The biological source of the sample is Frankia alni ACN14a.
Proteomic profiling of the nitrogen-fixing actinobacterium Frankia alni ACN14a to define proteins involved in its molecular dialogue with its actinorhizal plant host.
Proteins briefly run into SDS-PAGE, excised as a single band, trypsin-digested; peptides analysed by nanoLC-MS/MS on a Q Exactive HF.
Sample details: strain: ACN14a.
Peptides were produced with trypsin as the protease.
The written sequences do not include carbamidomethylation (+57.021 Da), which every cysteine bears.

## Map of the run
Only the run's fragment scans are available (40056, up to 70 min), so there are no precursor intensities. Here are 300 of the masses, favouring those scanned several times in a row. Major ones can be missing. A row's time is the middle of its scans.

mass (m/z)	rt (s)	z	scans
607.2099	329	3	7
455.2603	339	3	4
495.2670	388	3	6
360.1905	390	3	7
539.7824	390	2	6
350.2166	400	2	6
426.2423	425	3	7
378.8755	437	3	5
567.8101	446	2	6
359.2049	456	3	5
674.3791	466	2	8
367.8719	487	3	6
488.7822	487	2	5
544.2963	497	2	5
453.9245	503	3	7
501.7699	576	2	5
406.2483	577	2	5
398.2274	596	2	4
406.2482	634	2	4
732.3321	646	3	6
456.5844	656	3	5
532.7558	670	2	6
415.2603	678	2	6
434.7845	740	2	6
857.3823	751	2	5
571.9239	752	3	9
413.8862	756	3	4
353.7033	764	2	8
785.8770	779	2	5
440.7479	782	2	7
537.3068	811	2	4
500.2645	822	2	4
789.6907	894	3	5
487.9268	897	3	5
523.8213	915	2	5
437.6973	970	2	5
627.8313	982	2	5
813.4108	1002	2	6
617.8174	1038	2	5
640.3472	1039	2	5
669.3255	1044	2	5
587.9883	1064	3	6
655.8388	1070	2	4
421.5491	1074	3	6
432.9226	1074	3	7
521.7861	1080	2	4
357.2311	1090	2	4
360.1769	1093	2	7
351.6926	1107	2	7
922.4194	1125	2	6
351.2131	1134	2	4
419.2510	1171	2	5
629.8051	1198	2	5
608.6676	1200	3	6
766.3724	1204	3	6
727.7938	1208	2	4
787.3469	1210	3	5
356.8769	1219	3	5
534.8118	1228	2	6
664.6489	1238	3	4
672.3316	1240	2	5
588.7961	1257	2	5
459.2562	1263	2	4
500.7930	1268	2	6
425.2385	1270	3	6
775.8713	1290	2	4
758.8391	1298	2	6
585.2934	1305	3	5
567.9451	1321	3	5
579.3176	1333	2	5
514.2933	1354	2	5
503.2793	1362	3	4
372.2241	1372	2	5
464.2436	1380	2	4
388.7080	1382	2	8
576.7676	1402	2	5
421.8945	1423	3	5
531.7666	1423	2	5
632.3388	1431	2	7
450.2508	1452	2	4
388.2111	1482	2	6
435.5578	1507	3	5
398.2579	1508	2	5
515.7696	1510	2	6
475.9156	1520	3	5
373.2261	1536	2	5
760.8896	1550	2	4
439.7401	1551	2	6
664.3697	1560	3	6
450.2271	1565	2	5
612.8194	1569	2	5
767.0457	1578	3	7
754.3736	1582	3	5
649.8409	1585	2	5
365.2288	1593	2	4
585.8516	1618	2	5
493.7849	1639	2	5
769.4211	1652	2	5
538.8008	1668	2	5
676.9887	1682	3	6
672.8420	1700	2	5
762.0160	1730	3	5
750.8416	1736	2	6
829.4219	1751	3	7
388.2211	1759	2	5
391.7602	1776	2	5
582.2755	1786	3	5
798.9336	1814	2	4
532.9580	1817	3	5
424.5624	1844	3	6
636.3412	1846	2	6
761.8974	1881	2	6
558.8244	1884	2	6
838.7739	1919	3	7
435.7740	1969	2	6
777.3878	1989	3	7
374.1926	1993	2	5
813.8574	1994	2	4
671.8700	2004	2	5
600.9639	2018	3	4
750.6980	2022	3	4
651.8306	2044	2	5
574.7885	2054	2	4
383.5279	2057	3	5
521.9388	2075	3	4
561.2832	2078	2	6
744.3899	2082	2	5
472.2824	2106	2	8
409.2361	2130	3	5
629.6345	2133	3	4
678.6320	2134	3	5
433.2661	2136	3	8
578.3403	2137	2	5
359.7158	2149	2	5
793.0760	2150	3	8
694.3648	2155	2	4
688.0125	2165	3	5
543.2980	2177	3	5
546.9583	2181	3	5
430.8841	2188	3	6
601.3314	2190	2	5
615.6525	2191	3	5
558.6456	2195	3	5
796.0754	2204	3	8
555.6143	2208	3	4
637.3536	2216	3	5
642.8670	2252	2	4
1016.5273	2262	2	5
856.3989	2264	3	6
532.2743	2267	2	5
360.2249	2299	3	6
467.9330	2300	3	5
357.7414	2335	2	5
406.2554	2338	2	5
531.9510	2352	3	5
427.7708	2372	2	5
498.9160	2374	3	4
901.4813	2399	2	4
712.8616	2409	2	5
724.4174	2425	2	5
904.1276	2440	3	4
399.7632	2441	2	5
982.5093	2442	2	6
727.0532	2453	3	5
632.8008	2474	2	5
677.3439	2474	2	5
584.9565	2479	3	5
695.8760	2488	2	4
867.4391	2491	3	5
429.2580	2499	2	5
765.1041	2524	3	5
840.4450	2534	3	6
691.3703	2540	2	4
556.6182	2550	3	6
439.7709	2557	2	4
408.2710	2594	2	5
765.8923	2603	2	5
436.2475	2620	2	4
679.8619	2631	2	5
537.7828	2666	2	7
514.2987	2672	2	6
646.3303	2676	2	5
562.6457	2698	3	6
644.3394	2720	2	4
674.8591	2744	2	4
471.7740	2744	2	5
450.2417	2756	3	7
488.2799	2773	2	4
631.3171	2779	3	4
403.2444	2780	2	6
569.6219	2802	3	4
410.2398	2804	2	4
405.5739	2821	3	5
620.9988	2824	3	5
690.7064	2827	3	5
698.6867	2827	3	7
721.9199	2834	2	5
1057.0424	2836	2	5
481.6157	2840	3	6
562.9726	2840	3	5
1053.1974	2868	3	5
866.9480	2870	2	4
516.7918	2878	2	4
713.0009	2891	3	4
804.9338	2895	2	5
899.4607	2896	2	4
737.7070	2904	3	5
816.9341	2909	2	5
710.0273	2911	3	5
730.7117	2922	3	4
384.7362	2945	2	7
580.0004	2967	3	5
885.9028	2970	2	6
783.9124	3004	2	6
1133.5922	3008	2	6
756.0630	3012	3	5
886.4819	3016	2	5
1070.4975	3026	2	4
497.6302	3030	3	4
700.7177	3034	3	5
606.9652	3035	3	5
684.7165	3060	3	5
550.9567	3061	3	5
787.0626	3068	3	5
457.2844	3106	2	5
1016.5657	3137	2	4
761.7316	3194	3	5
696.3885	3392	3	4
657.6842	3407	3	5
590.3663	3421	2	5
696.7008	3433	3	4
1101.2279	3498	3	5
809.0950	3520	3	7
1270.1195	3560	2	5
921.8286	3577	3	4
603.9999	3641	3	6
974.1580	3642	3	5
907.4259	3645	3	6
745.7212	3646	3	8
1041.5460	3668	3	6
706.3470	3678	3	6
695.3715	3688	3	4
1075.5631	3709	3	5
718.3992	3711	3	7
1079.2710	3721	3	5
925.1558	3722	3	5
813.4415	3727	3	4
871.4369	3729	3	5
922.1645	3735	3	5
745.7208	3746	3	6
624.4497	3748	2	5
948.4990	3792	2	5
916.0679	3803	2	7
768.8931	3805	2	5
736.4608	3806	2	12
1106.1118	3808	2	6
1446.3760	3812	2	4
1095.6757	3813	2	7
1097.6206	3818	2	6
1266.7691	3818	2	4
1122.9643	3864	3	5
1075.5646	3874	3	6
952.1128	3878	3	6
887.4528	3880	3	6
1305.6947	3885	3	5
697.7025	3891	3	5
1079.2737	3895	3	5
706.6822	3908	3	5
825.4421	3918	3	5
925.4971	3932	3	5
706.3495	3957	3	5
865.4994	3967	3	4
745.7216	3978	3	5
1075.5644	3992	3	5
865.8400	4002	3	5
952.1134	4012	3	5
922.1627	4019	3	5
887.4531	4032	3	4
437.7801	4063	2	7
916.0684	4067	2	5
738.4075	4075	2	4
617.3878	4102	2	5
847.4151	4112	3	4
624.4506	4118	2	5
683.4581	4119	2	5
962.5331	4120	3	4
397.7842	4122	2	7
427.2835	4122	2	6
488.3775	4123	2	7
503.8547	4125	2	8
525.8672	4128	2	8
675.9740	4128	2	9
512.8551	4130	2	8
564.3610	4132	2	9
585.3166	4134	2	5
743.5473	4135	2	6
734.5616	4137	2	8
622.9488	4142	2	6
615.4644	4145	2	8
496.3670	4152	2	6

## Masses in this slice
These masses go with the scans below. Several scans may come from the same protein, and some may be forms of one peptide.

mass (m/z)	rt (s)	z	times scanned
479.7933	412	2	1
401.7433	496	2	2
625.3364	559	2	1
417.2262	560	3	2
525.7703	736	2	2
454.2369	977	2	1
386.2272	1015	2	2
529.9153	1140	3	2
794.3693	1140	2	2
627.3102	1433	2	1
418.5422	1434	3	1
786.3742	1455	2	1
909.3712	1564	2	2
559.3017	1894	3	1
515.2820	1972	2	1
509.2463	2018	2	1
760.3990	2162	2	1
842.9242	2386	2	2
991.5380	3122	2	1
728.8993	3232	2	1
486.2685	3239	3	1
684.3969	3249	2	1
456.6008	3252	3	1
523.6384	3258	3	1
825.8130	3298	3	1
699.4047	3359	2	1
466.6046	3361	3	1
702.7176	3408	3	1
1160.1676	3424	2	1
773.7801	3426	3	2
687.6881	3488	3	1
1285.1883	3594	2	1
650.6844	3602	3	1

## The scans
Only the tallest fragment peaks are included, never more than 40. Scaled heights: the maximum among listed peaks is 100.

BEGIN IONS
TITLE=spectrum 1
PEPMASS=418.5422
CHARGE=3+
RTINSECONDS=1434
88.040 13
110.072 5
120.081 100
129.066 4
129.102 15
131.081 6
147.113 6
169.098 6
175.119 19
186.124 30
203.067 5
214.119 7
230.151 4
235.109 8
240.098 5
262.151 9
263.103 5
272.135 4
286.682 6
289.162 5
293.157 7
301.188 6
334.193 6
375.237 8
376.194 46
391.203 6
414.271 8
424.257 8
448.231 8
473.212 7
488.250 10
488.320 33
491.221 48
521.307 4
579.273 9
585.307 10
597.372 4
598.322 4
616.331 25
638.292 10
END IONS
Identified fragments: 88.04 [immonium D], 120.08 [immonium F], 175.12 [y1+], 203.07 [internal-SD], 230.15 [b2+], 235.11 [internal-DF-CO], 263.10 [internal-DF], 272.14 [y2-NH3+], 289.16 [y2+], 301.19 [b3+], 376.19 [y3+], 414.27 [b4+], 473.21 [y4-H2O+], 491.22 [y4+], 598.32 [b6-H2O+], 616.33 [b6+], 638.29 [y5+]
Sequences that fit:
1. KTALSDFDSNR - very strong, 99%

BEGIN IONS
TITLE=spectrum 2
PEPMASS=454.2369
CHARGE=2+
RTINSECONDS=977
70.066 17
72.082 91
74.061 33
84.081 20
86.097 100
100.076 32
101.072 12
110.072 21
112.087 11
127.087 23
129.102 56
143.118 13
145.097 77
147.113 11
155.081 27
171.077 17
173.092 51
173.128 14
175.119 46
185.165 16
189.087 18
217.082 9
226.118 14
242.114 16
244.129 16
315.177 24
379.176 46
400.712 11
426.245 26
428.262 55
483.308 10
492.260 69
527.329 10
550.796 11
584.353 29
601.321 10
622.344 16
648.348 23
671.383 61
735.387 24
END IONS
Identified fragments: 72.08 [immonium V], 74.06 [immonium T], 86.10 [immonium L/I], 112.09 [immonium R-NH3], 145.10 [a2+], 155.08 [b2-H2O+], 171.08 [internal-TS-H2O], 173.09 [b2+], 175.12 [y1+], 189.09 [internal-TS], 226.12 [internal-SGV-H2O], 242.11 [b3-H2O+], 244.13 [internal-SGV], 315.18 [y3-CH4SO+], 379.18 [y3+], 428.26 [y4-CH4SO+], 492.26 [y4+], 527.33 [y5-CH4SO+], 584.35 [y6-CH4SO+], 648.35 [y6+], 671.38 [y7-CH4SO+], 735.39 [y7+]
Sequences that fit:
1. ATSGVIGM[Oxidation]R - very strong, 99%

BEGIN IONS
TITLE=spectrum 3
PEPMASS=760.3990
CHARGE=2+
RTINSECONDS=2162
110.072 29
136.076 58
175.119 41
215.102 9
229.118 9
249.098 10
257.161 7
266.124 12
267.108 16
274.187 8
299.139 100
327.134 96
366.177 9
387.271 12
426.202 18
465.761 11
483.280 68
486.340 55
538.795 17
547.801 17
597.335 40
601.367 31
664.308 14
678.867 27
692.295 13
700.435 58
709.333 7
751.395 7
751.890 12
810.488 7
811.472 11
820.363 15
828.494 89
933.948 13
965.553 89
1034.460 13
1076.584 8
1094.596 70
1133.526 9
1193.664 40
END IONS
Identified fragments: 110.07 [immonium H], 136.08 [immonium Y], 175.12 [y1+], 215.10 [internal-VD], 229.12 [internal-VE], 249.10 [internal-EH-H2O], 257.16 [y2-NH3+], 266.12 [internal-HQ], 267.11 [internal-EH], 274.19 [y2+], 299.14 [a2+], 327.13 [b2+], 366.18 [internal-VEH], 387.27 [y3+], 426.20 [b3+], 483.28 [y8++], 486.34 [y4+], 538.80 [y9-H2O++], 547.80 [y9++], 597.34 [y10++], 601.37 [y5+], 678.87 [y11++], 700.44 [y6+], 751.40 [parent-H2O++], 751.89 [parent-NH3++], 810.49 [y7-H2O+], 811.47 [y7-NH3+], 820.36 [b6+], 828.49 [y7+], 965.55 [y8+], 1034.46 [b8+], 1076.58 [y9-H2O+], 1094.60 [y9+], 1133.53 [b9+], 1193.66 [y10+]
Sequences that fit:
1. YYVEHQVDVIVR - very strong, 99%

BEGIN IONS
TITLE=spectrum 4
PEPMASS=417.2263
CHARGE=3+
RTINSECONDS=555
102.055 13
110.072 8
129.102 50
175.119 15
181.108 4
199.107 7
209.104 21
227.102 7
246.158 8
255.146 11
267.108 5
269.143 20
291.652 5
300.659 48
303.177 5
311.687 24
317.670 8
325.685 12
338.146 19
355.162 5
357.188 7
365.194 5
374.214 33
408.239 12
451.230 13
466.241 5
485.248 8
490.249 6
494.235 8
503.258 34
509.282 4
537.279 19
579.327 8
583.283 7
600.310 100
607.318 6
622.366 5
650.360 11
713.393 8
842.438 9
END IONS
Identified fragments: 102.06 [immonium E], 110.07 [immonium H], 175.12 [y1+], 181.11 [internal-AH-CO], 199.11 [internal-PE-CO], 209.10 [internal-AH], 227.10 [internal-PE], 246.16 [y2+], 267.11 [internal-HE], 269.14 [b5++], 291.65 [y5-H2O++], 300.66 [y5++], 325.69 [b6++], 338.15 [internal-AHE], 355.16 [internal-PEQ], 357.19 [y3-NH3+], 374.21 [y3+], 408.24 [b4+], 451.23 [internal-AHEL], 466.24 [internal-KAHE], 485.25 [y4-H2O+], 490.25 [y8++], 503.26 [y4+], 509.28 [a5+], 537.28 [b5+], 583.28 [y5-NH3+], 600.31 [y5+], 622.37 [a6+], 650.36 [b6+], 713.39 [y6+], 842.44 [y7+]
Sequences that fit:
1. AKAHELPEQAR - very strong, 98%

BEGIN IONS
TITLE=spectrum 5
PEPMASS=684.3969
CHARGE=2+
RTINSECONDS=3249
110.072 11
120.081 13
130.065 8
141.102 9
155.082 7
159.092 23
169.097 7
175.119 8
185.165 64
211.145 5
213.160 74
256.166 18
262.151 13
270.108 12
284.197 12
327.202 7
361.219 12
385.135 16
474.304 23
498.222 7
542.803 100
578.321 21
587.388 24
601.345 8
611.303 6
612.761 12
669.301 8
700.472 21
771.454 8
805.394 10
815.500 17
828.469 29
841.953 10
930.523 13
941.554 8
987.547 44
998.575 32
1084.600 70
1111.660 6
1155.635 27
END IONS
Identified fragments: 141.10 [internal-AP-CO], 155.08 [internal-PG], 169.10 [internal-AP], 175.12 [y1+], 185.17 [a2+], 213.16 [b2+], 262.15 [y2+], 270.11 [internal-PGD], 284.20 [b3+], 361.22 [y3+], 385.14 [internal-PGDD], 474.30 [y4+], 498.22 [internal-PGDDL], 542.80 [y10++], 578.32 [y11++], 587.39 [y5+], 611.30 [internal-PGDDLL], 700.47 [y6+], 815.50 [y7+], 930.52 [y8+], 987.55 [y9+], 1084.60 [y10+], 1155.64 [y11+]
Sequences that fit:
1. LVAPGDDLLLVSR - very strong, 99%

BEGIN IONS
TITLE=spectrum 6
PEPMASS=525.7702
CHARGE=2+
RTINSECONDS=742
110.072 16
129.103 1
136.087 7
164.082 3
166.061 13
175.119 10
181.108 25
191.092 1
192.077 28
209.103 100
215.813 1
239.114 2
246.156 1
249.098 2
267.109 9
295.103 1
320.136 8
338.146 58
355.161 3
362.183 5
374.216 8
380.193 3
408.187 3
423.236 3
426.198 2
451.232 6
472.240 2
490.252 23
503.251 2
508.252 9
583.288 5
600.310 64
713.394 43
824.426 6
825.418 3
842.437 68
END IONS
Compared with scan 4, this peptide measures about 199.13 Da lighter. Shared peaks include that scan's y1+, y2+, y3+, y5+, y6+, y7+ and y8++. Shifted by that mass: that scan's b4+ to 209.10 (b2+ here), b5+ to 338.15 (b3+ here), b6+ to 451.23 (b4+ here).
Identified fragments: 110.07 [immonium H], 175.12 [y1+], 181.11 [a2+], 191.09 [b2-H2O+], 209.10 [b2+], 239.11 [internal-HE-CO], 246.16 [y2+], 249.10 [internal-HE-H2O], 267.11 [internal-HE], 320.14 [b3-H2O+], 338.15 [b3+], 355.16 [internal-PEQ], 362.18 [internal-HEL-H2O], 374.22 [y3+], 380.19 [internal-HEL], 423.24 [a4+], 426.20 [internal-PEQA], 451.23 [b4+], 490.25 [y8++], 583.29 [y5-NH3+], 600.31 [y5+], 713.39 [y6+], 824.43 [y7-H2O+], 825.42 [y7-NH3+], 842.44 [y7+]
Sequences that fit:
1. AHELPEQAR - very strong, 99%

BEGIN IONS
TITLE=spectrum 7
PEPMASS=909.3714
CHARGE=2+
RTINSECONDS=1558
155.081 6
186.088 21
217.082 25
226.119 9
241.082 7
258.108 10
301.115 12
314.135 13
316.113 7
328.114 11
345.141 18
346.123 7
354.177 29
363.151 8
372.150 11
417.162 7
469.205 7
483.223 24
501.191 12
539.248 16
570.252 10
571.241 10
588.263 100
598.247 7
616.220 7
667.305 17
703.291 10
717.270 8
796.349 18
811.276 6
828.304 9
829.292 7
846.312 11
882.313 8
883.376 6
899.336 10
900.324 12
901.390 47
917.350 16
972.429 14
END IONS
Identified fragments: 155.08 [internal-PG], 186.09 [b2+], 217.08 [y2-H2O+], 226.12 [internal-PGA], 258.11 [internal-QE], 301.12 [b3+], 314.14 [internal-PTD], 316.11 [internal-DAE], 345.14 [y3-H2O+], 346.12 [y3-NH3+], 354.18 [internal-PGAQ], 363.15 [y3+], 372.15 [b4+], 417.16 [y4-NH3+], 483.22 [internal-PGAQE], 501.19 [b5+], 539.25 [internal-PTDPGA], 570.25 [y6-H2O+], 571.24 [y6-NH3+], 588.26 [y6+], 616.22 [b6+], 703.29 [y7+], 717.27 [b7+], 828.30 [b8-H2O+], 829.29 [b8-NH3+], 846.31 [b8+], 883.38 [y9-H2O+], 899.34 [b9-H2O+], 900.32 [b9-NH3+], 901.39 [y9+], 917.35 [b9+], 972.43 [y10+]
Sequences that fit:
1. NADAEDTEAPTDPGAQES - very strong, 99%

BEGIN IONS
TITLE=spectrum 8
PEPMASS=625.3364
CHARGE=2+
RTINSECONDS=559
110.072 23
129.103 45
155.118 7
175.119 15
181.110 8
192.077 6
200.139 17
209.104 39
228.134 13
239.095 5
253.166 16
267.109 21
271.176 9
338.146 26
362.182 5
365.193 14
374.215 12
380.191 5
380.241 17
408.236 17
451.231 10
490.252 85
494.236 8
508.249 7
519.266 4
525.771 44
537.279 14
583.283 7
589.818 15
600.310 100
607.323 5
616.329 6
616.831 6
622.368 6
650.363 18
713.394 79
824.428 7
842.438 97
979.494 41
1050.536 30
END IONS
The same neutral mass as scan 4, at another charge and at about the same time. Shared peaks include that scan's b5+, b6+, y1+, y3+, y5+, y6+, y7+ and y8++.
Identified fragments: 110.07 [immonium H], 175.12 [y1+], 181.11 [internal-AH-CO], 200.14 [b2+], 209.10 [internal-AH], 253.17 [b3-H2O+], 267.11 [internal-HE], 271.18 [b3+], 338.15 [internal-AHE], 362.18 [internal-HEL-H2O], 374.22 [y3+], 380.19 [internal-HEL], 380.24 [a4+], 408.24 [b4+], 451.23 [internal-AHEL], 490.25 [y8++], 519.27 [b5-H2O+], 525.77 [y9++], 537.28 [b5+], 583.28 [y5-NH3+], 589.82 [y10++], 600.31 [y5+], 616.33 [parent-H2O++], 616.83 [parent-H2O++ M+1], 622.37 [a6+], 650.36 [b6+], 713.39 [y6+], 824.43 [y7-H2O+], 842.44 [y7+], 979.49 [y8+], 1050.54 [y9+]
Sequences that fit:
1. AKAHELPEQAR - very strong, 99%

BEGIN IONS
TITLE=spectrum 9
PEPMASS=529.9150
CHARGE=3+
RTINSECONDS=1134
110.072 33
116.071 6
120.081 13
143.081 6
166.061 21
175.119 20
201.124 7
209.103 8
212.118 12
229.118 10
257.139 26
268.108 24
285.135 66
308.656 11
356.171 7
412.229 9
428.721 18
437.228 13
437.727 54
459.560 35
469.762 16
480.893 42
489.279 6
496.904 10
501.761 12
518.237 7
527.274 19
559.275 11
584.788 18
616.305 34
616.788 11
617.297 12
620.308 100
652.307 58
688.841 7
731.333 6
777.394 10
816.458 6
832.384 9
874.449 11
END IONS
Identified fragments: 110.07 [immonium H], 120.08 [immonium F], 175.12 [y1+], 257.14 [a2+], 285.14 [b2+], 356.17 [b3+], 412.23 [y4-CH4SO+], 469.76 [y8-CH4SO++], 480.89 [y12+++], 501.76 [y8++], 527.27 [y9-CH4SO++], 559.28 [y9++], 584.79 [y10-CH4SO++], 616.79 [y10++], 620.31 [y11-CH4SO++], 652.31 [y11++]
Sequences that fit:
1. FHADDEQLRPM[Oxidation]GR - strong, 90%

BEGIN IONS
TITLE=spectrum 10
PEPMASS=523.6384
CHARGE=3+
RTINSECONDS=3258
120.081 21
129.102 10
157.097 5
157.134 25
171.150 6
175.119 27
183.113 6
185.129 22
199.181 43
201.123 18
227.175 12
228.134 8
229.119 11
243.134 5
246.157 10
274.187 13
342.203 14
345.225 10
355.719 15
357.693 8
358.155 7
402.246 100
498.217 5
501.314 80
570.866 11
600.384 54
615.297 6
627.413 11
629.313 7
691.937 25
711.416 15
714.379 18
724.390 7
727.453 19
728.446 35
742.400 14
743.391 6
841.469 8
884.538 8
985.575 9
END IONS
Identified fragments: 129.10 [internal-GV-CO], 157.10 [internal-GV], 175.12 [y1+], 199.18 [a2+], 201.12 [internal-ID-CO], 227.18 [b2+], 228.13 [internal-VQ], 229.12 [internal-ID], 243.13 [internal-LE], 246.16 [y2+], 342.20 [b3+], 345.23 [y3+], 402.25 [y4+], 501.31 [y5+], 600.38 [y6+], 711.42 [y7-NH3+], 724.39 [b7-H2O+], 728.45 [y7+], 742.40 [b7+], 841.47 [b8+], 884.54 [y9+], 985.58 [y10+]
Sequences that fit:
1. LIDLETGVQVVGVAR - very strong, 99%

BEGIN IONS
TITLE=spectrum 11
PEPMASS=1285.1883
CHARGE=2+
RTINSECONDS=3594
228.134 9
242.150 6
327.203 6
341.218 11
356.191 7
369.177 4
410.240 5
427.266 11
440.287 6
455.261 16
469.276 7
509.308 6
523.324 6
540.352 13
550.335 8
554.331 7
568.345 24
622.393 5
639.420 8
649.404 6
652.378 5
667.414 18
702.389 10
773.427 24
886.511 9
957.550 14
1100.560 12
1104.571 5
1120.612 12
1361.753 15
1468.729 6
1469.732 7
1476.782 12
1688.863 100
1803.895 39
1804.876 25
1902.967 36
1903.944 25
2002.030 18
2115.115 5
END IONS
Identified fragments: 228.13 [b3+], 242.15 [internal-QL], 327.20 [b4+], 341.22 [internal-LVGA], 427.27 [y4-NH3+], 455.26 [b6+], 540.35 [a7+], 550.34 [b7-H2O+], 568.35 [b7+], 639.42 [a8+], 649.40 [b8-H2O+], 667.41 [b8+], 702.39 [y7+], 773.43 [y8+], 886.51 [y9+], 957.55 [y10+], 1120.61 [y11+], 1361.75 [y13+], 1476.78 [y14+], 1688.86 [y16+], 1803.90 [y17+], 1902.97 [y18+], 2002.03 [y19+], 2115.12 [y20+]
Sequences that fit:
1. GGLVGALVVDPDDQLYAIASNGGVLR - very strong, 99%

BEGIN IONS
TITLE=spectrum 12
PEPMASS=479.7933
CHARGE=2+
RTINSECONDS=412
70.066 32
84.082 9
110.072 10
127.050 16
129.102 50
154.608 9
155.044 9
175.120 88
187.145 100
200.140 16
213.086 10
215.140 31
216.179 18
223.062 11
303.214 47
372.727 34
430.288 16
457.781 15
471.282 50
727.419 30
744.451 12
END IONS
Identified fragments: 84.08 [immonium K-NH3], 175.12 [y1+], 187.15 [a2+], 200.14 [internal-AK], 215.14 [b2+], 372.73 [y6++], 430.29 [y3+], 471.28 [parent-NH3++], 727.42 [y6-NH3+], 744.45 [y6+]
Sequences that fit:
1. TIAKDVRR - moderate, 80%

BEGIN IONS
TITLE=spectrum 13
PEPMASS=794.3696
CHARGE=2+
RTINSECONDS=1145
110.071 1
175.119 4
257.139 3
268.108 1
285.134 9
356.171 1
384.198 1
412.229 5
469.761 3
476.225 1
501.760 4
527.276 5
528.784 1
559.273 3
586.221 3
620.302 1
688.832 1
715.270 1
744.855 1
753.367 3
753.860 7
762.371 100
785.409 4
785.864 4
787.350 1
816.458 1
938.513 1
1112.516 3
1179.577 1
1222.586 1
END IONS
The same neutral mass as scan 9, in a different charge state and at about the same time. Recurring here: scan 9's b2+, b3+, y1+, y8++ and y9++.
Identified fragments: 110.07 [immonium H], 175.12 [y1+], 257.14 [a2+], 285.13 [b2+], 356.17 [b3+], 412.23 [y4-CH4SO+], 469.76 [y8-CH4SO++], 476.23 [y4+], 501.76 [y8++], 527.28 [y9-CH4SO++], 559.27 [y9++], 586.22 [b5+], 715.27 [b6+], 762.37 [parent-CH4SO++], 785.86 [parent-NH3++], 938.51 [y8-CH4SO+], 1112.52 [b9+]
Sequences that fit:
1. FHADDEQLRPM[Oxidation]GR - very strong, 99%

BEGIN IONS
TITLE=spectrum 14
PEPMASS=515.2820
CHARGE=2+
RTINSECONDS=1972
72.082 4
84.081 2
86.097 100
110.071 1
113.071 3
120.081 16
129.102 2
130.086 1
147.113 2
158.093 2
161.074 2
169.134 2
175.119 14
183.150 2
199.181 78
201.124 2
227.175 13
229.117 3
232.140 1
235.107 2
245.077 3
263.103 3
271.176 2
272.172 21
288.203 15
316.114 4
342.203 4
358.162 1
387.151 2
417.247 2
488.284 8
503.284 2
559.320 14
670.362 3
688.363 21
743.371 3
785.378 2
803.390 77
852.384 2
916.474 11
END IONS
Identified fragments: 86.10 [immonium L/I], 158.09 [y1-NH3+], 175.12 [y1+], 199.18 [a2+], 201.12 [internal-ID-CO], 227.18 [b2+], 229.12 [internal-ID], 245.08 [internal-DE], 271.18 [y2-NH3+], 288.20 [y2+], 316.11 [internal-DEA], 342.20 [b3+], 358.16 [internal-IDE], 387.15 [internal-DEAA], 417.25 [y3+], 488.28 [y4+], 559.32 [y5+], 688.36 [y6+], 785.38 [y7-H2O+], 803.39 [y7+], 916.47 [y8+]
Sequences that fit:
1. IIDEAAELR - very strong, 99%

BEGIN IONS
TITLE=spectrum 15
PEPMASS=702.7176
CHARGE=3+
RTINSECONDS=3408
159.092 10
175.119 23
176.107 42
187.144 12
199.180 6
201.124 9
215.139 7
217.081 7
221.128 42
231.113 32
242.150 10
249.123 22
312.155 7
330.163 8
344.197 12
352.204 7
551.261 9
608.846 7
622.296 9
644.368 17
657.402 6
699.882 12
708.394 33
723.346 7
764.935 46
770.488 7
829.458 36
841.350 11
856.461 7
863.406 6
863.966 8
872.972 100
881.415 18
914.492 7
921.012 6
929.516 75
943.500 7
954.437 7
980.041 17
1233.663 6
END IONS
Identified fragments: 175.12 [y1+], 187.14 [internal-TL-CO], 201.12 [internal-LS], 215.14 [internal-TL], 217.08 [internal-SE], 221.13 [a2+], 231.11 [b2-H2O+], 242.15 [internal-IQ], 249.12 [b2+], 344.20 [b3-H2O+], 352.20 [y5++], 608.85 [y10++], 644.37 [y11++], 699.88 [y12-NH3++], 708.39 [y12++], 764.94 [y13++], 829.46 [y14++], 863.97 [y15-H2O++], 872.97 [y15++], 914.49 [y7-NH3+], 929.52 [y16++], 980.04 [y17++]
Sequences that fit:
1. FTLSEIQATAILDMQLRR - very strong, 99%

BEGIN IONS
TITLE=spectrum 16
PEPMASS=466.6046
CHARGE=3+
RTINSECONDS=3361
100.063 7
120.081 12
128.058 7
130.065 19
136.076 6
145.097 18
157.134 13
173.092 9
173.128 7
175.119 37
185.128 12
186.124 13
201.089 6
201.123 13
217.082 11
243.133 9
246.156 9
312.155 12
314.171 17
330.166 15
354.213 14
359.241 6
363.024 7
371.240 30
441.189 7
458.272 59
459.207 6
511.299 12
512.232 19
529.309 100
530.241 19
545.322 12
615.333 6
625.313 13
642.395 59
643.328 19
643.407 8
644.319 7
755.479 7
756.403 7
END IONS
Identified fragments: 157.13 [internal-AI-CO], 173.09 [internal-EA-CO], 173.13 [a2+], 175.12 [y1+], 185.13 [internal-AI], 186.12 [y3++], 201.09 [internal-EA], 201.12 [b2+], 217.08 [internal-SE], 243.13 [internal-EL], 312.16 [b3-H2O+], 314.17 [internal-LEA], 330.17 [b3+], 354.21 [y3-NH3+], 371.24 [y3+], 458.27 [y4+], 459.21 [internal-SELE], 511.30 [y5-H2O+], 529.31 [y5+], 615.33 [a6+], 625.31 [b6-H2O+], 642.40 [y6+], 643.33 [b6+], 755.48 [y7+]
Sequences that fit:
1. ISELEAILASPVR - very strong, 99%

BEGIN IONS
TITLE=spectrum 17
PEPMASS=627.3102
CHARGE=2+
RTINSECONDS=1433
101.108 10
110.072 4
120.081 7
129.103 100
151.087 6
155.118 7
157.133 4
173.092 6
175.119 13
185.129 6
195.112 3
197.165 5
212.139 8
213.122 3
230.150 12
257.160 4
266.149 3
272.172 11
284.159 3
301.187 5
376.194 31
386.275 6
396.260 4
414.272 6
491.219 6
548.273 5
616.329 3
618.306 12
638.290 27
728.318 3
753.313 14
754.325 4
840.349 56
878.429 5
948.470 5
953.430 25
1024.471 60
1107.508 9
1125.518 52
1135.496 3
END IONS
The same neutral mass as scan 1, in a different charge state and at about the same time. The peaks in common include scan 1's b2+, b3+, b4+, b6+, y1+, y3+, y4+ and y5+.
Identified fragments: 101.11 [a1+], 120.08 [immonium F], 157.13 [internal-AL-CO], 173.09 [internal-TA], 175.12 [y1+], 185.13 [internal-AL], 212.14 [b2-H2O+], 213.12 [b2-NH3+], 230.15 [b2+], 284.16 [b3-NH3+], 301.19 [b3+], 376.19 [y3+], 386.28 [a4+], 396.26 [b4-H2O+], 414.27 [b4+], 491.22 [y4+], 616.33 [b6+], 618.31 [parent-H2O++], 638.29 [y5+], 753.31 [y6+], 840.35 [y7+], 878.43 [b8+], 953.43 [y8+], 1024.47 [y9+], 1107.51 [y10-H2O+], 1125.52 [y10+]
Sequences that fit:
1. KTALSDFDSNR - very strong, 99%

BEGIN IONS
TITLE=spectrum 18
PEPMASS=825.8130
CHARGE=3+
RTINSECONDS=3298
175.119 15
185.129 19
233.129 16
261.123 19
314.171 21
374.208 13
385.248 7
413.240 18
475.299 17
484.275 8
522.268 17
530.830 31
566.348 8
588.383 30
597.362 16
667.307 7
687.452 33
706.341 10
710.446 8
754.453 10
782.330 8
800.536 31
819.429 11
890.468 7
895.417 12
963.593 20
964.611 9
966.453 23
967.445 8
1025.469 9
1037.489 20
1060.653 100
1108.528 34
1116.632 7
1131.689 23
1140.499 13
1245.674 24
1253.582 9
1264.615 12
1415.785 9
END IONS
Identified fragments: 175.12 [y1+], 185.13 [b2+], 233.13 [internal-PY-CO], 261.12 [internal-PY], 314.17 [b3+], 374.21 [internal-PYL], 385.25 [a4+], 413.24 [b4+], 475.30 [y4+], 530.83 [y9++], 566.35 [y10++], 588.38 [y5+], 597.36 [b6+], 687.45 [y6+], 710.45 [b7+], 800.54 [y7+], 963.59 [y8+], 1060.65 [y9+], 1116.63 [b10+], 1131.69 [y10+], 1245.67 [b11+], 1415.79 [b13+]
Sequences that fit:
1. IAEVIALKDYEVAPYLVLATKR - very strong, 99%
Another precursor seems to contribute: AVSEGVAAALDEFESR [z=2] - 667.31 [y5+], 782.33 [y6+], 895.42 [y7+], 966.45 [y8+], 1037.49 [y9+], 1108.53 [y10+], 1264.62 [y12+]

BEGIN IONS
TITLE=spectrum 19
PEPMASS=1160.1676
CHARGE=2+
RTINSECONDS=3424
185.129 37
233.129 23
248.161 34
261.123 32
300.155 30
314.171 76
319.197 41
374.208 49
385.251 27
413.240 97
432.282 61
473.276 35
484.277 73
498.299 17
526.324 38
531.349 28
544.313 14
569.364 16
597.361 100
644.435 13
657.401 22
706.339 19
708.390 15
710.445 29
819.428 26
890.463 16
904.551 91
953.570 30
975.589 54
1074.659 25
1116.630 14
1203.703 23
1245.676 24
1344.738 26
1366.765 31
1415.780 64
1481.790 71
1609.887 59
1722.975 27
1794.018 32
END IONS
Compared with scan 18, the neutral mass is about 156.10 Da lighter. Recurring here: scan 18's b2+, b3+, b4+, b6+, b7+, b10+, b11+ and b13+. Shifted by that mass: that scan's y4+ to 319.20 (y3+ here), y5+ to 432.28 (y4+ here), y6+ to 531.35 (y5+ here), y7+ to 644.44 (y6+ here), y9+ to 904.55 (y8+ here).
Identified fragments: 185.13 [b2+], 233.13 [internal-PY-CO], 248.16 [y2+], 261.12 [internal-PY], 300.16 [internal-AEV], 314.17 [b3+], 319.20 [y3+], 374.21 [internal-PYL], 413.24 [b4+], 432.28 [y4+], 473.28 [internal-PYLV], 526.32 [b5+], 531.35 [y5+], 569.36 [a6+], 597.36 [b6+], 644.44 [y6+], 657.40 [internal-PYLVLA], 708.39 [b13++], 710.45 [b7+], 904.55 [y8+], 953.57 [b9+], 975.59 [y9+], 1074.66 [y10+], 1116.63 [b10+], 1203.70 [y11+], 1245.68 [b11+], 1344.74 [b12+], 1366.77 [y12+], 1415.78 [b13+], 1481.79 [y13+], 1609.89 [y14+], 1722.98 [y15+], 1794.02 [y16+]
Sequences that fit:
1. IAEVIALKDYEVAPYLVLATK - very strong, 99%

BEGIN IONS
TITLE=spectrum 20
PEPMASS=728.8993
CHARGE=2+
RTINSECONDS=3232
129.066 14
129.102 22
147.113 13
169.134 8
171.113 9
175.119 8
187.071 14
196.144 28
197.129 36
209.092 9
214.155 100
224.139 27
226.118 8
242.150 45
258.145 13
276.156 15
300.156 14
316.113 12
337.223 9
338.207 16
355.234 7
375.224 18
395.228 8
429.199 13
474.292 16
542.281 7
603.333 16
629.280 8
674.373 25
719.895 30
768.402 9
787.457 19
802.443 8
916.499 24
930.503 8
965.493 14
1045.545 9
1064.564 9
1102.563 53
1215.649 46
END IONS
Identified fragments: 129.10 [y1-H2O+], 147.11 [y1+], 171.11 [internal-IG], 187.07 [internal-GE], 214.16 [a2+], 224.14 [b2-H2O+], 242.15 [b2+], 258.15 [y2-H2O+], 276.16 [y2+], 300.16 [internal-IGE], 316.11 [internal-GEE], 337.22 [b3-H2O+], 338.21 [b3-NH3+], 355.23 [b3+], 375.22 [y3+], 395.23 [b4-NH3+], 429.20 [internal-IGEE], 474.29 [y4+], 603.33 [y5+], 674.37 [y6+], 719.90 [parent-H2O++], 787.46 [y7+], 916.50 [y8+], 965.49 [b9-H2O+], 1045.55 [y9+], 1064.56 [b10-H2O+], 1102.56 [y10+], 1215.65 [y11+]
Sequences that fit:
1. QIIGEELAEVVEK - very strong, 99%

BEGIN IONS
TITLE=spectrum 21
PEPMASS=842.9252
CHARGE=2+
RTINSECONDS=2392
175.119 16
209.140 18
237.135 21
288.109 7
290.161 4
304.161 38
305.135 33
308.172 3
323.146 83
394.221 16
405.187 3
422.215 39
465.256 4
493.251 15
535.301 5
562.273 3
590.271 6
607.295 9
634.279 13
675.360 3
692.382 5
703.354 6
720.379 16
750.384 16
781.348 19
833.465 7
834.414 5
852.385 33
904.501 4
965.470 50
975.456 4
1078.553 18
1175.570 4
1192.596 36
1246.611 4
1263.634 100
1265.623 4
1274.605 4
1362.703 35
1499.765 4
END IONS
Identified fragments: 175.12 [y1+], 209.14 [internal-HV-CO], 237.14 [internal-HV], 304.16 [y2+], 305.14 [b3-H2O+], 308.17 [internal-HVA], 323.15 [b3+], 394.22 [a4+], 405.19 [b4-NH3+], 422.22 [b4+], 465.26 [a5+], 493.25 [b5+], 590.27 [b6-NH3+], 607.30 [b6+], 634.28 [y5+], 692.38 [a7+], 703.35 [b7-NH3+], 720.38 [b7+], 750.38 [y13++], 781.35 [y6+], 833.47 [b8+], 834.41 [parent-NH3++], 852.39 [y7+], 904.50 [b9+], 965.47 [y8+], 1078.55 [y9+], 1175.57 [y10-NH3+], 1192.60 [y10+], 1246.61 [y11-NH3+], 1263.63 [y11+], 1362.70 [y12+], 1499.77 [y13+]
Sequences that fit:
1. GQHVANILAFSQDER - very strong, 99%

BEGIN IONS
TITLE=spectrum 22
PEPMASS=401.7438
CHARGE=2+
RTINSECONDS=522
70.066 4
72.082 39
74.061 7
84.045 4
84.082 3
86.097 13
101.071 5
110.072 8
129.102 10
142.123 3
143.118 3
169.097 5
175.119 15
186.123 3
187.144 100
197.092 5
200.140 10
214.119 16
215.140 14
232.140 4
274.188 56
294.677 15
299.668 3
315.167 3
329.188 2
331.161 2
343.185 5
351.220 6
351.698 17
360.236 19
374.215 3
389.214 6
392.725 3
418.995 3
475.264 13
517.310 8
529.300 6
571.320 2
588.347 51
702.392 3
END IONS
Identified fragments: 72.08 [immonium V], 74.06 [a1+], 84.08 [immonium K-NH3], 86.10 [immonium L/I], 175.12 [y1+], 187.14 [a2+], 200.14 [internal-AK], 215.14 [b2+], 274.19 [y2+], 294.68 [y5++], 315.17 [internal-AKD], 351.22 [y6++], 389.21 [y3+], 517.31 [y4+], 529.30 [b5+], 571.32 [y5-NH3+], 588.35 [y5+]
Sequences that fit:
1. TIAKDVR - very strong, 99%

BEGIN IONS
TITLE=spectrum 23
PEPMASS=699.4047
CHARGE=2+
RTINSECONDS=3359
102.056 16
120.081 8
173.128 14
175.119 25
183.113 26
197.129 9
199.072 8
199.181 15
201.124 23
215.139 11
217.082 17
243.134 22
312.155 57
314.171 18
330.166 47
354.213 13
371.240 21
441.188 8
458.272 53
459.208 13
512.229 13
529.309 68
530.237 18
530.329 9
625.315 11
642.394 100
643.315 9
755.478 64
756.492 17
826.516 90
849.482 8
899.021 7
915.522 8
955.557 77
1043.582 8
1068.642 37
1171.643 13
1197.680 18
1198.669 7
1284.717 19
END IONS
Same neutral mass as scan 16, at another charge and at about the same time. Shared peaks include scan 16's b2+, b3+, y1+, y3+, y4+, y5+, y6+ and y7+.
Identified fragments: 102.06 [immonium E], 173.13 [a2+], 175.12 [y1+], 183.11 [b2-H2O+], 197.13 [internal-PV], 199.07 [internal-SE-H2O], 201.12 [b2+], 215.14 [internal-EL-CO], 217.08 [internal-SE], 243.13 [internal-EL], 312.16 [b3-H2O+], 314.17 [internal-LEA], 330.17 [b3+], 354.21 [y3-NH3+], 371.24 [y3+], 458.27 [y4+], 459.21 [internal-SELE], 529.31 [y5+], 625.32 [b6-H2O+], 642.39 [y6+], 755.48 [y7+], 826.52 [y8+], 955.56 [y9+], 1068.64 [y10+], 1197.68 [y11+], 1284.72 [y12+]
Sequences that fit:
1. ISELEAILASPVR - very strong, 99%

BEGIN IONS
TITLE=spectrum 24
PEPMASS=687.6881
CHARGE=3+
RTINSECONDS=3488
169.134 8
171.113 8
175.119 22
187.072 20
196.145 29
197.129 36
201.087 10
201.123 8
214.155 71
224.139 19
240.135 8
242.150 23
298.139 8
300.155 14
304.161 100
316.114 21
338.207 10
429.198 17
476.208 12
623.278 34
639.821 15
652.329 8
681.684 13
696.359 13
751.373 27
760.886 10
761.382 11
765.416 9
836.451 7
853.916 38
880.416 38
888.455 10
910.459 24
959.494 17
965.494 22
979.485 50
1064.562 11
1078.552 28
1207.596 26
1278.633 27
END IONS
Against scan 20, this peptide measures about 604.26 Da heavier. Shared peaks include that scan's b2+. Shifted by that mass: that scan's y1+ to 751.37 (y6+ here), y2+ to 880.42 (y7+ here), y3+ to 979.49 (y8+ here), y4+ to 1078.55 (y9+ here), y5+ to 1207.60 (y10+ here).
Identified fragments: 171.11 [internal-IG], 175.12 [y1+], 187.07 [internal-GE], 201.09 [internal-AE], 214.16 [a2+], 224.14 [b2-H2O+], 242.15 [b2+], 300.16 [internal-IGE], 304.16 [y2+], 316.11 [internal-GEE], 338.21 [b3-NH3+], 429.20 [internal-IGEE], 476.21 [y4+], 623.28 [y5+], 639.82 [y11++], 652.33 [b6-H2O+], 681.68 [parent-H2O+++], 696.36 [y12++], 751.37 [y6+], 760.89 [y13++], 761.38 [y13++ M+1], 765.42 [b7-H2O+], 836.45 [b8-H2O+], 853.92 [y15++], 880.42 [y7+], 910.46 [y16++], 965.49 [b9-H2O+], 979.49 [y8+], 1064.56 [b10-H2O+], 1078.55 [y9+], 1207.60 [y10+], 1278.63 [y11+]
Sequences that fit:
1. QIIGEELAEVVEKFGDER - very strong, 99%

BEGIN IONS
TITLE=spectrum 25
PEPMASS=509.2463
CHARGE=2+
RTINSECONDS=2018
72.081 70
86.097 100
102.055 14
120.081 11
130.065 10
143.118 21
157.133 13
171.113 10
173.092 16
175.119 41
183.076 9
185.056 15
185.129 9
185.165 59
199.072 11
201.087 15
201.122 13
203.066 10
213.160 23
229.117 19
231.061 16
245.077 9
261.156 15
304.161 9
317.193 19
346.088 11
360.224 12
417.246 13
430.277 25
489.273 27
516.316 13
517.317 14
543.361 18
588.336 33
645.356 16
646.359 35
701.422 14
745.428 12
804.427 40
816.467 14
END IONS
Identified fragments: 86.10 [immonium L/I], 102.06 [immonium E], 175.12 [y1+], 203.07 [a2+], 231.06 [b2+], 317.19 [y3+], 346.09 [b3+], 430.28 [y4+], 543.36 [y5+]
Sequences that fit:
1. DDDELIAAR - very strong, 99%
Another precursor seems to contribute: ESVIVEVGGK [z=2] - 261.16 [y3+], 360.22 [y4+], 588.34 [y6+], 701.42 [y7+]

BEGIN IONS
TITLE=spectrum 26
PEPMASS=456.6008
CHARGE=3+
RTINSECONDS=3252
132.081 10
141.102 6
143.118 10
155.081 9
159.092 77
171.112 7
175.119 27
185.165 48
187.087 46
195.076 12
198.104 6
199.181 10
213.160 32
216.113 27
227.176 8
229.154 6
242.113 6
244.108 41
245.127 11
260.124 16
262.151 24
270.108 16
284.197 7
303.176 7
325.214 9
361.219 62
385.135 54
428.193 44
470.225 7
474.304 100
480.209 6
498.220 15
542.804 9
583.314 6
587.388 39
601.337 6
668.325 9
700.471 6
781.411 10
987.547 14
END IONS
Same neutral mass as scan 5, at another charge and at about the same time. Recurring here: scan 5's y1+, y2+, y3+, y4+, y5+, y6+, y9+ and y10++.
Identified fragments: 143.12 [internal-VA-CO], 155.08 [internal-PG], 171.11 [internal-VA], 175.12 [y1+], 185.17 [a2+], 199.18 [internal-LL-CO], 213.16 [b2+], 227.18 [internal-LL], 245.13 [y2-NH3+], 262.15 [y2+], 270.11 [internal-PGD], 284.20 [b3+], 361.22 [y3+], 385.14 [internal-PGDD], 474.30 [y4+], 498.22 [internal-PGDDL], 542.80 [y10++], 587.39 [y5+], 668.33 [b7+], 700.47 [y6+], 781.41 [b8+], 987.55 [y9+]
Sequences that fit:
1. LVAPGDDLLLVSR - very strong, 99%

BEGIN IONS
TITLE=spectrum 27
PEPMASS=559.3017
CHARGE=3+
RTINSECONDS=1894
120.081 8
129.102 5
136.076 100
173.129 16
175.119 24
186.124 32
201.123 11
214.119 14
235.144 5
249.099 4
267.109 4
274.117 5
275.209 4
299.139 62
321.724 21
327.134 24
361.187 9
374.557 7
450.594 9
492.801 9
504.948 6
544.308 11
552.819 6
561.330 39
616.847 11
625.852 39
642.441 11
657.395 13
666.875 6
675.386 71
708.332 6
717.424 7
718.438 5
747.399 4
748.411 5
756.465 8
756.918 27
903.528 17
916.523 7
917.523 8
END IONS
Against scan 3, the neutral mass is about 156.10 Da heavier. The peaks in common include that scan's b2+ and y1+. Shifted by that mass, divided by the ion's charge: that scan's y4+ to 642.44 (y5+ here), y8++ to 561.33 (y9++ here), y9++ to 625.85 (y10++ here), y10++ to 675.39 (y11++ here), y11++ to 756.92 (y12++ here).
Identified fragments: 136.08 [immonium Y], 175.12 [y1+], 249.10 [internal-EH-H2O], 267.11 [internal-EH], 299.14 [a2+], 321.72 [y5++], 327.13 [b2+], 450.59 [y11+++], 492.80 [y8++], 504.95 [y12+++], 552.82 [y9-NH3++], 561.33 [y9++], 616.85 [y10-H2O++], 625.85 [y10++], 642.44 [y5+], 666.88 [y11-NH3++], 675.39 [y11++], 748.41 [y12-NH3++], 756.92 [y12++]
Sequences that fit:
1. YYVEHQVDVIVRR - very strong, 99%
Another precursor seems to contribute: NVFVIGPDKK [z=2] - 214.12 [b2+], 275.21 [y2+], 361.19 [b3+], 544.31 [y5+], 657.40 [y6+], 756.47 [y7+], 903.53 [y8+]

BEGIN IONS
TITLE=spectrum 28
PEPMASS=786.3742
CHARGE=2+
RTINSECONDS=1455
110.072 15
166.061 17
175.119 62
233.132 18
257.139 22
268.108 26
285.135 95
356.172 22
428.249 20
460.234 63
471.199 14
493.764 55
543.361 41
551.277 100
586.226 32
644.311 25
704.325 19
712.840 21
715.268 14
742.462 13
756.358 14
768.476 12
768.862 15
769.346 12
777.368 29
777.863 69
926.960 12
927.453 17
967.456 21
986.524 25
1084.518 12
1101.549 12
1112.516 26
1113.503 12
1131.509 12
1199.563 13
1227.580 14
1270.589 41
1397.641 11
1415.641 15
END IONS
Compared with scan 9, this peptide measures about 15.99 Da lighter. Shared peaks include that scan's b2+, b3+ and y1+. Moved by the same mass, divided by the ion's charge: that scan's y8++ to 493.76, y9++ to 551.28, y11++ to 644.31.
Identified fragments: 110.07 [immonium H], 175.12 [y1+], 257.14 [a2+], 285.14 [b2+], 356.17 [b3+], 460.23 [y4+], 471.20 [b4+], 493.76 [y8++], 551.28 [y9++], 586.23 [b5+], 644.31 [y11++], 704.33 [y12-NH3++], 712.84 [y12++], 715.27 [b6+], 777.37 [parent-H2O++], 777.86 [parent-NH3++], 986.52 [y8+], 1084.52 [y9-NH3+], 1101.55 [y9+], 1112.52 [b9+], 1270.59 [y11-NH3+]
Sequences that fit:
1. FHADDEQLRPMGR - very strong, 99%

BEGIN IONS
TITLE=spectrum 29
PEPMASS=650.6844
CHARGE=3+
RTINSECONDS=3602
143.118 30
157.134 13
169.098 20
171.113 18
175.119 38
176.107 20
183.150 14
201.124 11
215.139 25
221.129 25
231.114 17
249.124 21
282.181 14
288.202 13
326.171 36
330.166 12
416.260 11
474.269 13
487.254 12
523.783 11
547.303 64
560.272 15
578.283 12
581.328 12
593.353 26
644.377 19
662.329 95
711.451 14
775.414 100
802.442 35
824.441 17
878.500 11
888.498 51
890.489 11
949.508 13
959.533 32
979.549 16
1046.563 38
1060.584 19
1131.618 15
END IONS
Identified fragments: 175.12 [y1+], 201.12 [internal-LS], 215.14 [internal-TL], 221.13 [a2+], 231.11 [b2-H2O+], 249.12 [b2+], 288.20 [y2+], 330.17 [internal-LSE], 416.26 [y3+], 547.30 [y4+], 560.27 [b5-H2O+], 578.28 [b5+], 662.33 [y5+], 775.41 [y6+], 888.50 [y7+], 959.53 [y8+], 1060.58 [y9+], 1131.62 [y10+]
Sequences that fit:
1. FTLSEIQATAILDMQLR - very strong, 99%

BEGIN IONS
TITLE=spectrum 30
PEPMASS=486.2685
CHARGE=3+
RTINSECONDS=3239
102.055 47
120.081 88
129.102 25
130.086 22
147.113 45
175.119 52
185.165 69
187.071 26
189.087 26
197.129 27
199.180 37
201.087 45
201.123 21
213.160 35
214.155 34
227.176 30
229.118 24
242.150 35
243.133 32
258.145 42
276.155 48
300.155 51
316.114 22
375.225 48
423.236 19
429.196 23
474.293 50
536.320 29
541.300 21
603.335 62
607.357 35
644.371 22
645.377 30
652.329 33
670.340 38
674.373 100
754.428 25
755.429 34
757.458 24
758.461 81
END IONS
Same neutral mass as scan 20, in a different charge state and at about the same time. Recurring here: scan 20's b2+, y1+, y2+, y3+, y4+, y5+ and y6+.
Identified fragments: 102.06 [immonium E], 129.10 [y1-H2O+], 130.09 [y1-NH3+], 147.11 [y1+], 214.16 [a2+], 242.15 [b2+], 258.15 [y2-H2O+], 276.16 [y2+], 300.16 [internal-IGE], 316.11 [internal-GEE], 375.23 [y3+], 429.20 [internal-IGEE], 474.29 [y4+], 541.30 [b5+], 603.34 [y5+], 652.33 [b6-H2O+], 670.34 [b6+], 674.37 [y6+]
Sequences that fit:
1. QIIGEELAEVVEK - very strong, 99%

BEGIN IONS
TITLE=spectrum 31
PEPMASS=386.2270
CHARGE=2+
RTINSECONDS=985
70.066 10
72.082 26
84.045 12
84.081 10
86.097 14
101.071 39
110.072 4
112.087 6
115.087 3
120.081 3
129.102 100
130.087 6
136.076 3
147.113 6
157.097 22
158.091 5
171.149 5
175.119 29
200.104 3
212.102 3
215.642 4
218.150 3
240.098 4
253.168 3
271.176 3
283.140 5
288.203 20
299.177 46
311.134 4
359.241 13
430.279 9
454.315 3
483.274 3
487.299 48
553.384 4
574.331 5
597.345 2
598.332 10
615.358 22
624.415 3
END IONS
Identified fragments: 72.08 [immonium V], 84.05 [immonium Q-NH3], 86.10 [immonium L/I], 101.07 [immonium Q], 112.09 [immonium R-NH3], 129.10 [a2+], 157.10 [b2+], 158.09 [y1-NH3+], 175.12 [y1+], 200.10 [internal-GAA], 215.64 [y4++], 271.18 [y2-NH3+], 288.20 [y2+], 359.24 [y3+], 430.28 [y4+], 487.30 [y5+], 598.33 [y6-NH3+], 615.36 [y6+]
Sequences that fit:
1. GVQGAALR - very strong, 99%

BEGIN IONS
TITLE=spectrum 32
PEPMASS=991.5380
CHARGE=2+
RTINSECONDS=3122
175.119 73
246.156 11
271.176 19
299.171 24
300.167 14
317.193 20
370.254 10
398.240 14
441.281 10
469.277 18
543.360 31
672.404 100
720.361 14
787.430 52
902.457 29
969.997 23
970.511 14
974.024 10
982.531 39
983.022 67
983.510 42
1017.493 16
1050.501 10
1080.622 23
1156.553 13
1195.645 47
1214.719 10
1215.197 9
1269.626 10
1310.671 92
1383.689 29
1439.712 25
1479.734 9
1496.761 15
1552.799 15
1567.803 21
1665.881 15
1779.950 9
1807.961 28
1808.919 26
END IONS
Against scan 25, the neutral mass is about 964.58 Da heavier. Shared peaks include that scan's y1+, y3+ and y5+. Shifted by that mass: that scan's b2+ to 1195.65 (b12+ here), b3+ to 1310.67 (b13+ here).
Identified fragments: 175.12 [y1+], 246.16 [y2+], 271.18 [a4+], 299.17 [b4+], 300.17 [y3-NH3+], 317.19 [y3+], 398.24 [b5+], 441.28 [a6+], 469.28 [b6+], 543.36 [y5+], 672.40 [y6+], 720.36 [b14++], 787.43 [y7+], 902.46 [y8+], 982.53 [parent-H2O++], 983.02 [parent-NH3++], 1017.49 [y9+], 1080.62 [b11+], 1156.55 [y10-NH3+], 1195.65 [b12+], 1310.67 [b13+], 1383.69 [y12-NH3+], 1439.71 [b14+], 1496.76 [y13-NH3+], 1552.80 [b15+], 1567.80 [y14-NH3+], 1665.88 [b16+], 1779.95 [y16-NH3+], 1807.96 [b18+]
Sequences that fit:
1. AGGLVAINLRDDDELIAAR - very strong, 99%

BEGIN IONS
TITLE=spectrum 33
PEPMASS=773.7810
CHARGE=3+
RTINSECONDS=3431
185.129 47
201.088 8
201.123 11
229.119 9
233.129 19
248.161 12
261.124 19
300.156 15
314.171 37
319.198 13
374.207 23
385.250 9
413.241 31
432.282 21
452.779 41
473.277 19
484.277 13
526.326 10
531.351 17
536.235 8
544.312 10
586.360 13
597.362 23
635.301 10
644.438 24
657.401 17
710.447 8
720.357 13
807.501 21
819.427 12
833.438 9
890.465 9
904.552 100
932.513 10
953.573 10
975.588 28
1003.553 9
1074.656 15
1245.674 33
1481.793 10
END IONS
Same neutral mass as scan 19, in a different charge state and at about the same time. The peaks in common include scan 19's y3+, y4+, y5+, y6+, y8+, y9+, y10+ and y13+.
Identified fragments: 185.13 [b2+], 201.09 [internal-AE], 201.12 [internal-EV-CO], 229.12 [internal-EV], 233.13 [internal-PY-CO], 248.16 [y2+], 261.12 [internal-PY], 300.16 [internal-AEV], 314.17 [b3+], 319.20 [y3+], 374.21 [internal-PYL], 413.24 [b4+], 432.28 [y4+], 452.78 [y8++], 473.28 [internal-PYLV], 526.33 [b5+], 531.35 [y5+], 536.24 [internal-KDYE], 586.36 [internal-PYLVL], 597.36 [b6+], 644.44 [y6+], 657.40 [internal-PYLVLA], 710.45 [b7+], 807.50 [y7+], 904.55 [y8+], 953.57 [b9+], 975.59 [y9+], 1074.66 [y10+], 1245.67 [b11+], 1481.79 [y13+]
Sequences that fit:
1. IAEVIALKDYEVAPYLVLATK - very strong, 99%

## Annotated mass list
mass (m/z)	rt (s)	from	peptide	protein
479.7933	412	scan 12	TIAKDVRR (uncertain)	gyrA, if the peptide is right
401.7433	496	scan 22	TIAKDVR	gyrA
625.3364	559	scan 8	AKAHELPEQAR	gyrA
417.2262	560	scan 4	AKAHELPEQAR	gyrA
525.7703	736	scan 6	AHELPEQAR	gyrA
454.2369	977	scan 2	ATSGVIGM[Oxidation]R	gyrA
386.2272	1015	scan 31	GVQGAALR	gyrA
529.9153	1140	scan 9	FHADDEQLRPM[Oxidation]GR	gyrA
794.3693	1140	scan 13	FHADDEQLRPM[Oxidation]GR	gyrA
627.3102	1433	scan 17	KTALSDFDSNR	gyrA
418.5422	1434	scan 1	KTALSDFDSNR	gyrA
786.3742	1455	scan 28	FHADDEQLRPMGR	gyrA
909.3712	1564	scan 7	NADAEDTEAPTDPGAQES	gyrA
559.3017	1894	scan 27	YYVEHQVDVIVRR	gyrA
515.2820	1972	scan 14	IIDEAAELR	gyrA
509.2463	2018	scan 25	DDDELIAAR	gyrA
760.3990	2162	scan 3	YYVEHQVDVIVR	gyrA
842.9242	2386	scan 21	GQHVANILAFSQDER	gyrA
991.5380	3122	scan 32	AGGLVAINLRDDDELIAAR	gyrA
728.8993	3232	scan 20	QIIGEELAEVVEK	gyrA
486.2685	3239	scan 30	QIIGEELAEVVEK	gyrA
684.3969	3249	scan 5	LVAPGDDLLLVSR	gyrA
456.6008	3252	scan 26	LVAPGDDLLLVSR	gyrA
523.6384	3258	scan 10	LIDLETGVQVVGVAR	gyrA
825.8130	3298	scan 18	IAEVIALKDYEVAPYLVLATKR	gyrA
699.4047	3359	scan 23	ISELEAILASPVR	gyrA
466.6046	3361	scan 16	ISELEAILASPVR	gyrA
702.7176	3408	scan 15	FTLSEIQATAILDMQLRR	gyrA
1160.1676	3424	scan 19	IAEVIALKDYEVAPYLVLATK	gyrA
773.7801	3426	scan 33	IAEVIALKDYEVAPYLVLATK	gyrA
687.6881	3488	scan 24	QIIGEELAEVVEKFGDER	gyrA
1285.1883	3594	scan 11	GGLVGALVVDPDDQLYAIASNGGVLR	gyrA
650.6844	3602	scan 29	FTLSEIQATAILDMQLR	gyrA

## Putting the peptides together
- Scans 1, 2, 3, 4, 5, 6, 7, 8, 9, 10, 11, 13, 14, 15, 16, 17, 18, 19, 20, 21, 22, 23, 24, 25, 26, 27, 28, 29, 30, 31, 32 and 33: 24 peptides of DNA gyrase subunit A (gyrA, Q0RUP1). These scans cover residues 361-373, 422-439, 448-456, 459-471, 474-491, 540-547, 576-586, 590-626, 631-673, 680-701, 759-791 and 802-834 of its 834 residues. Scan 12 may belong here too.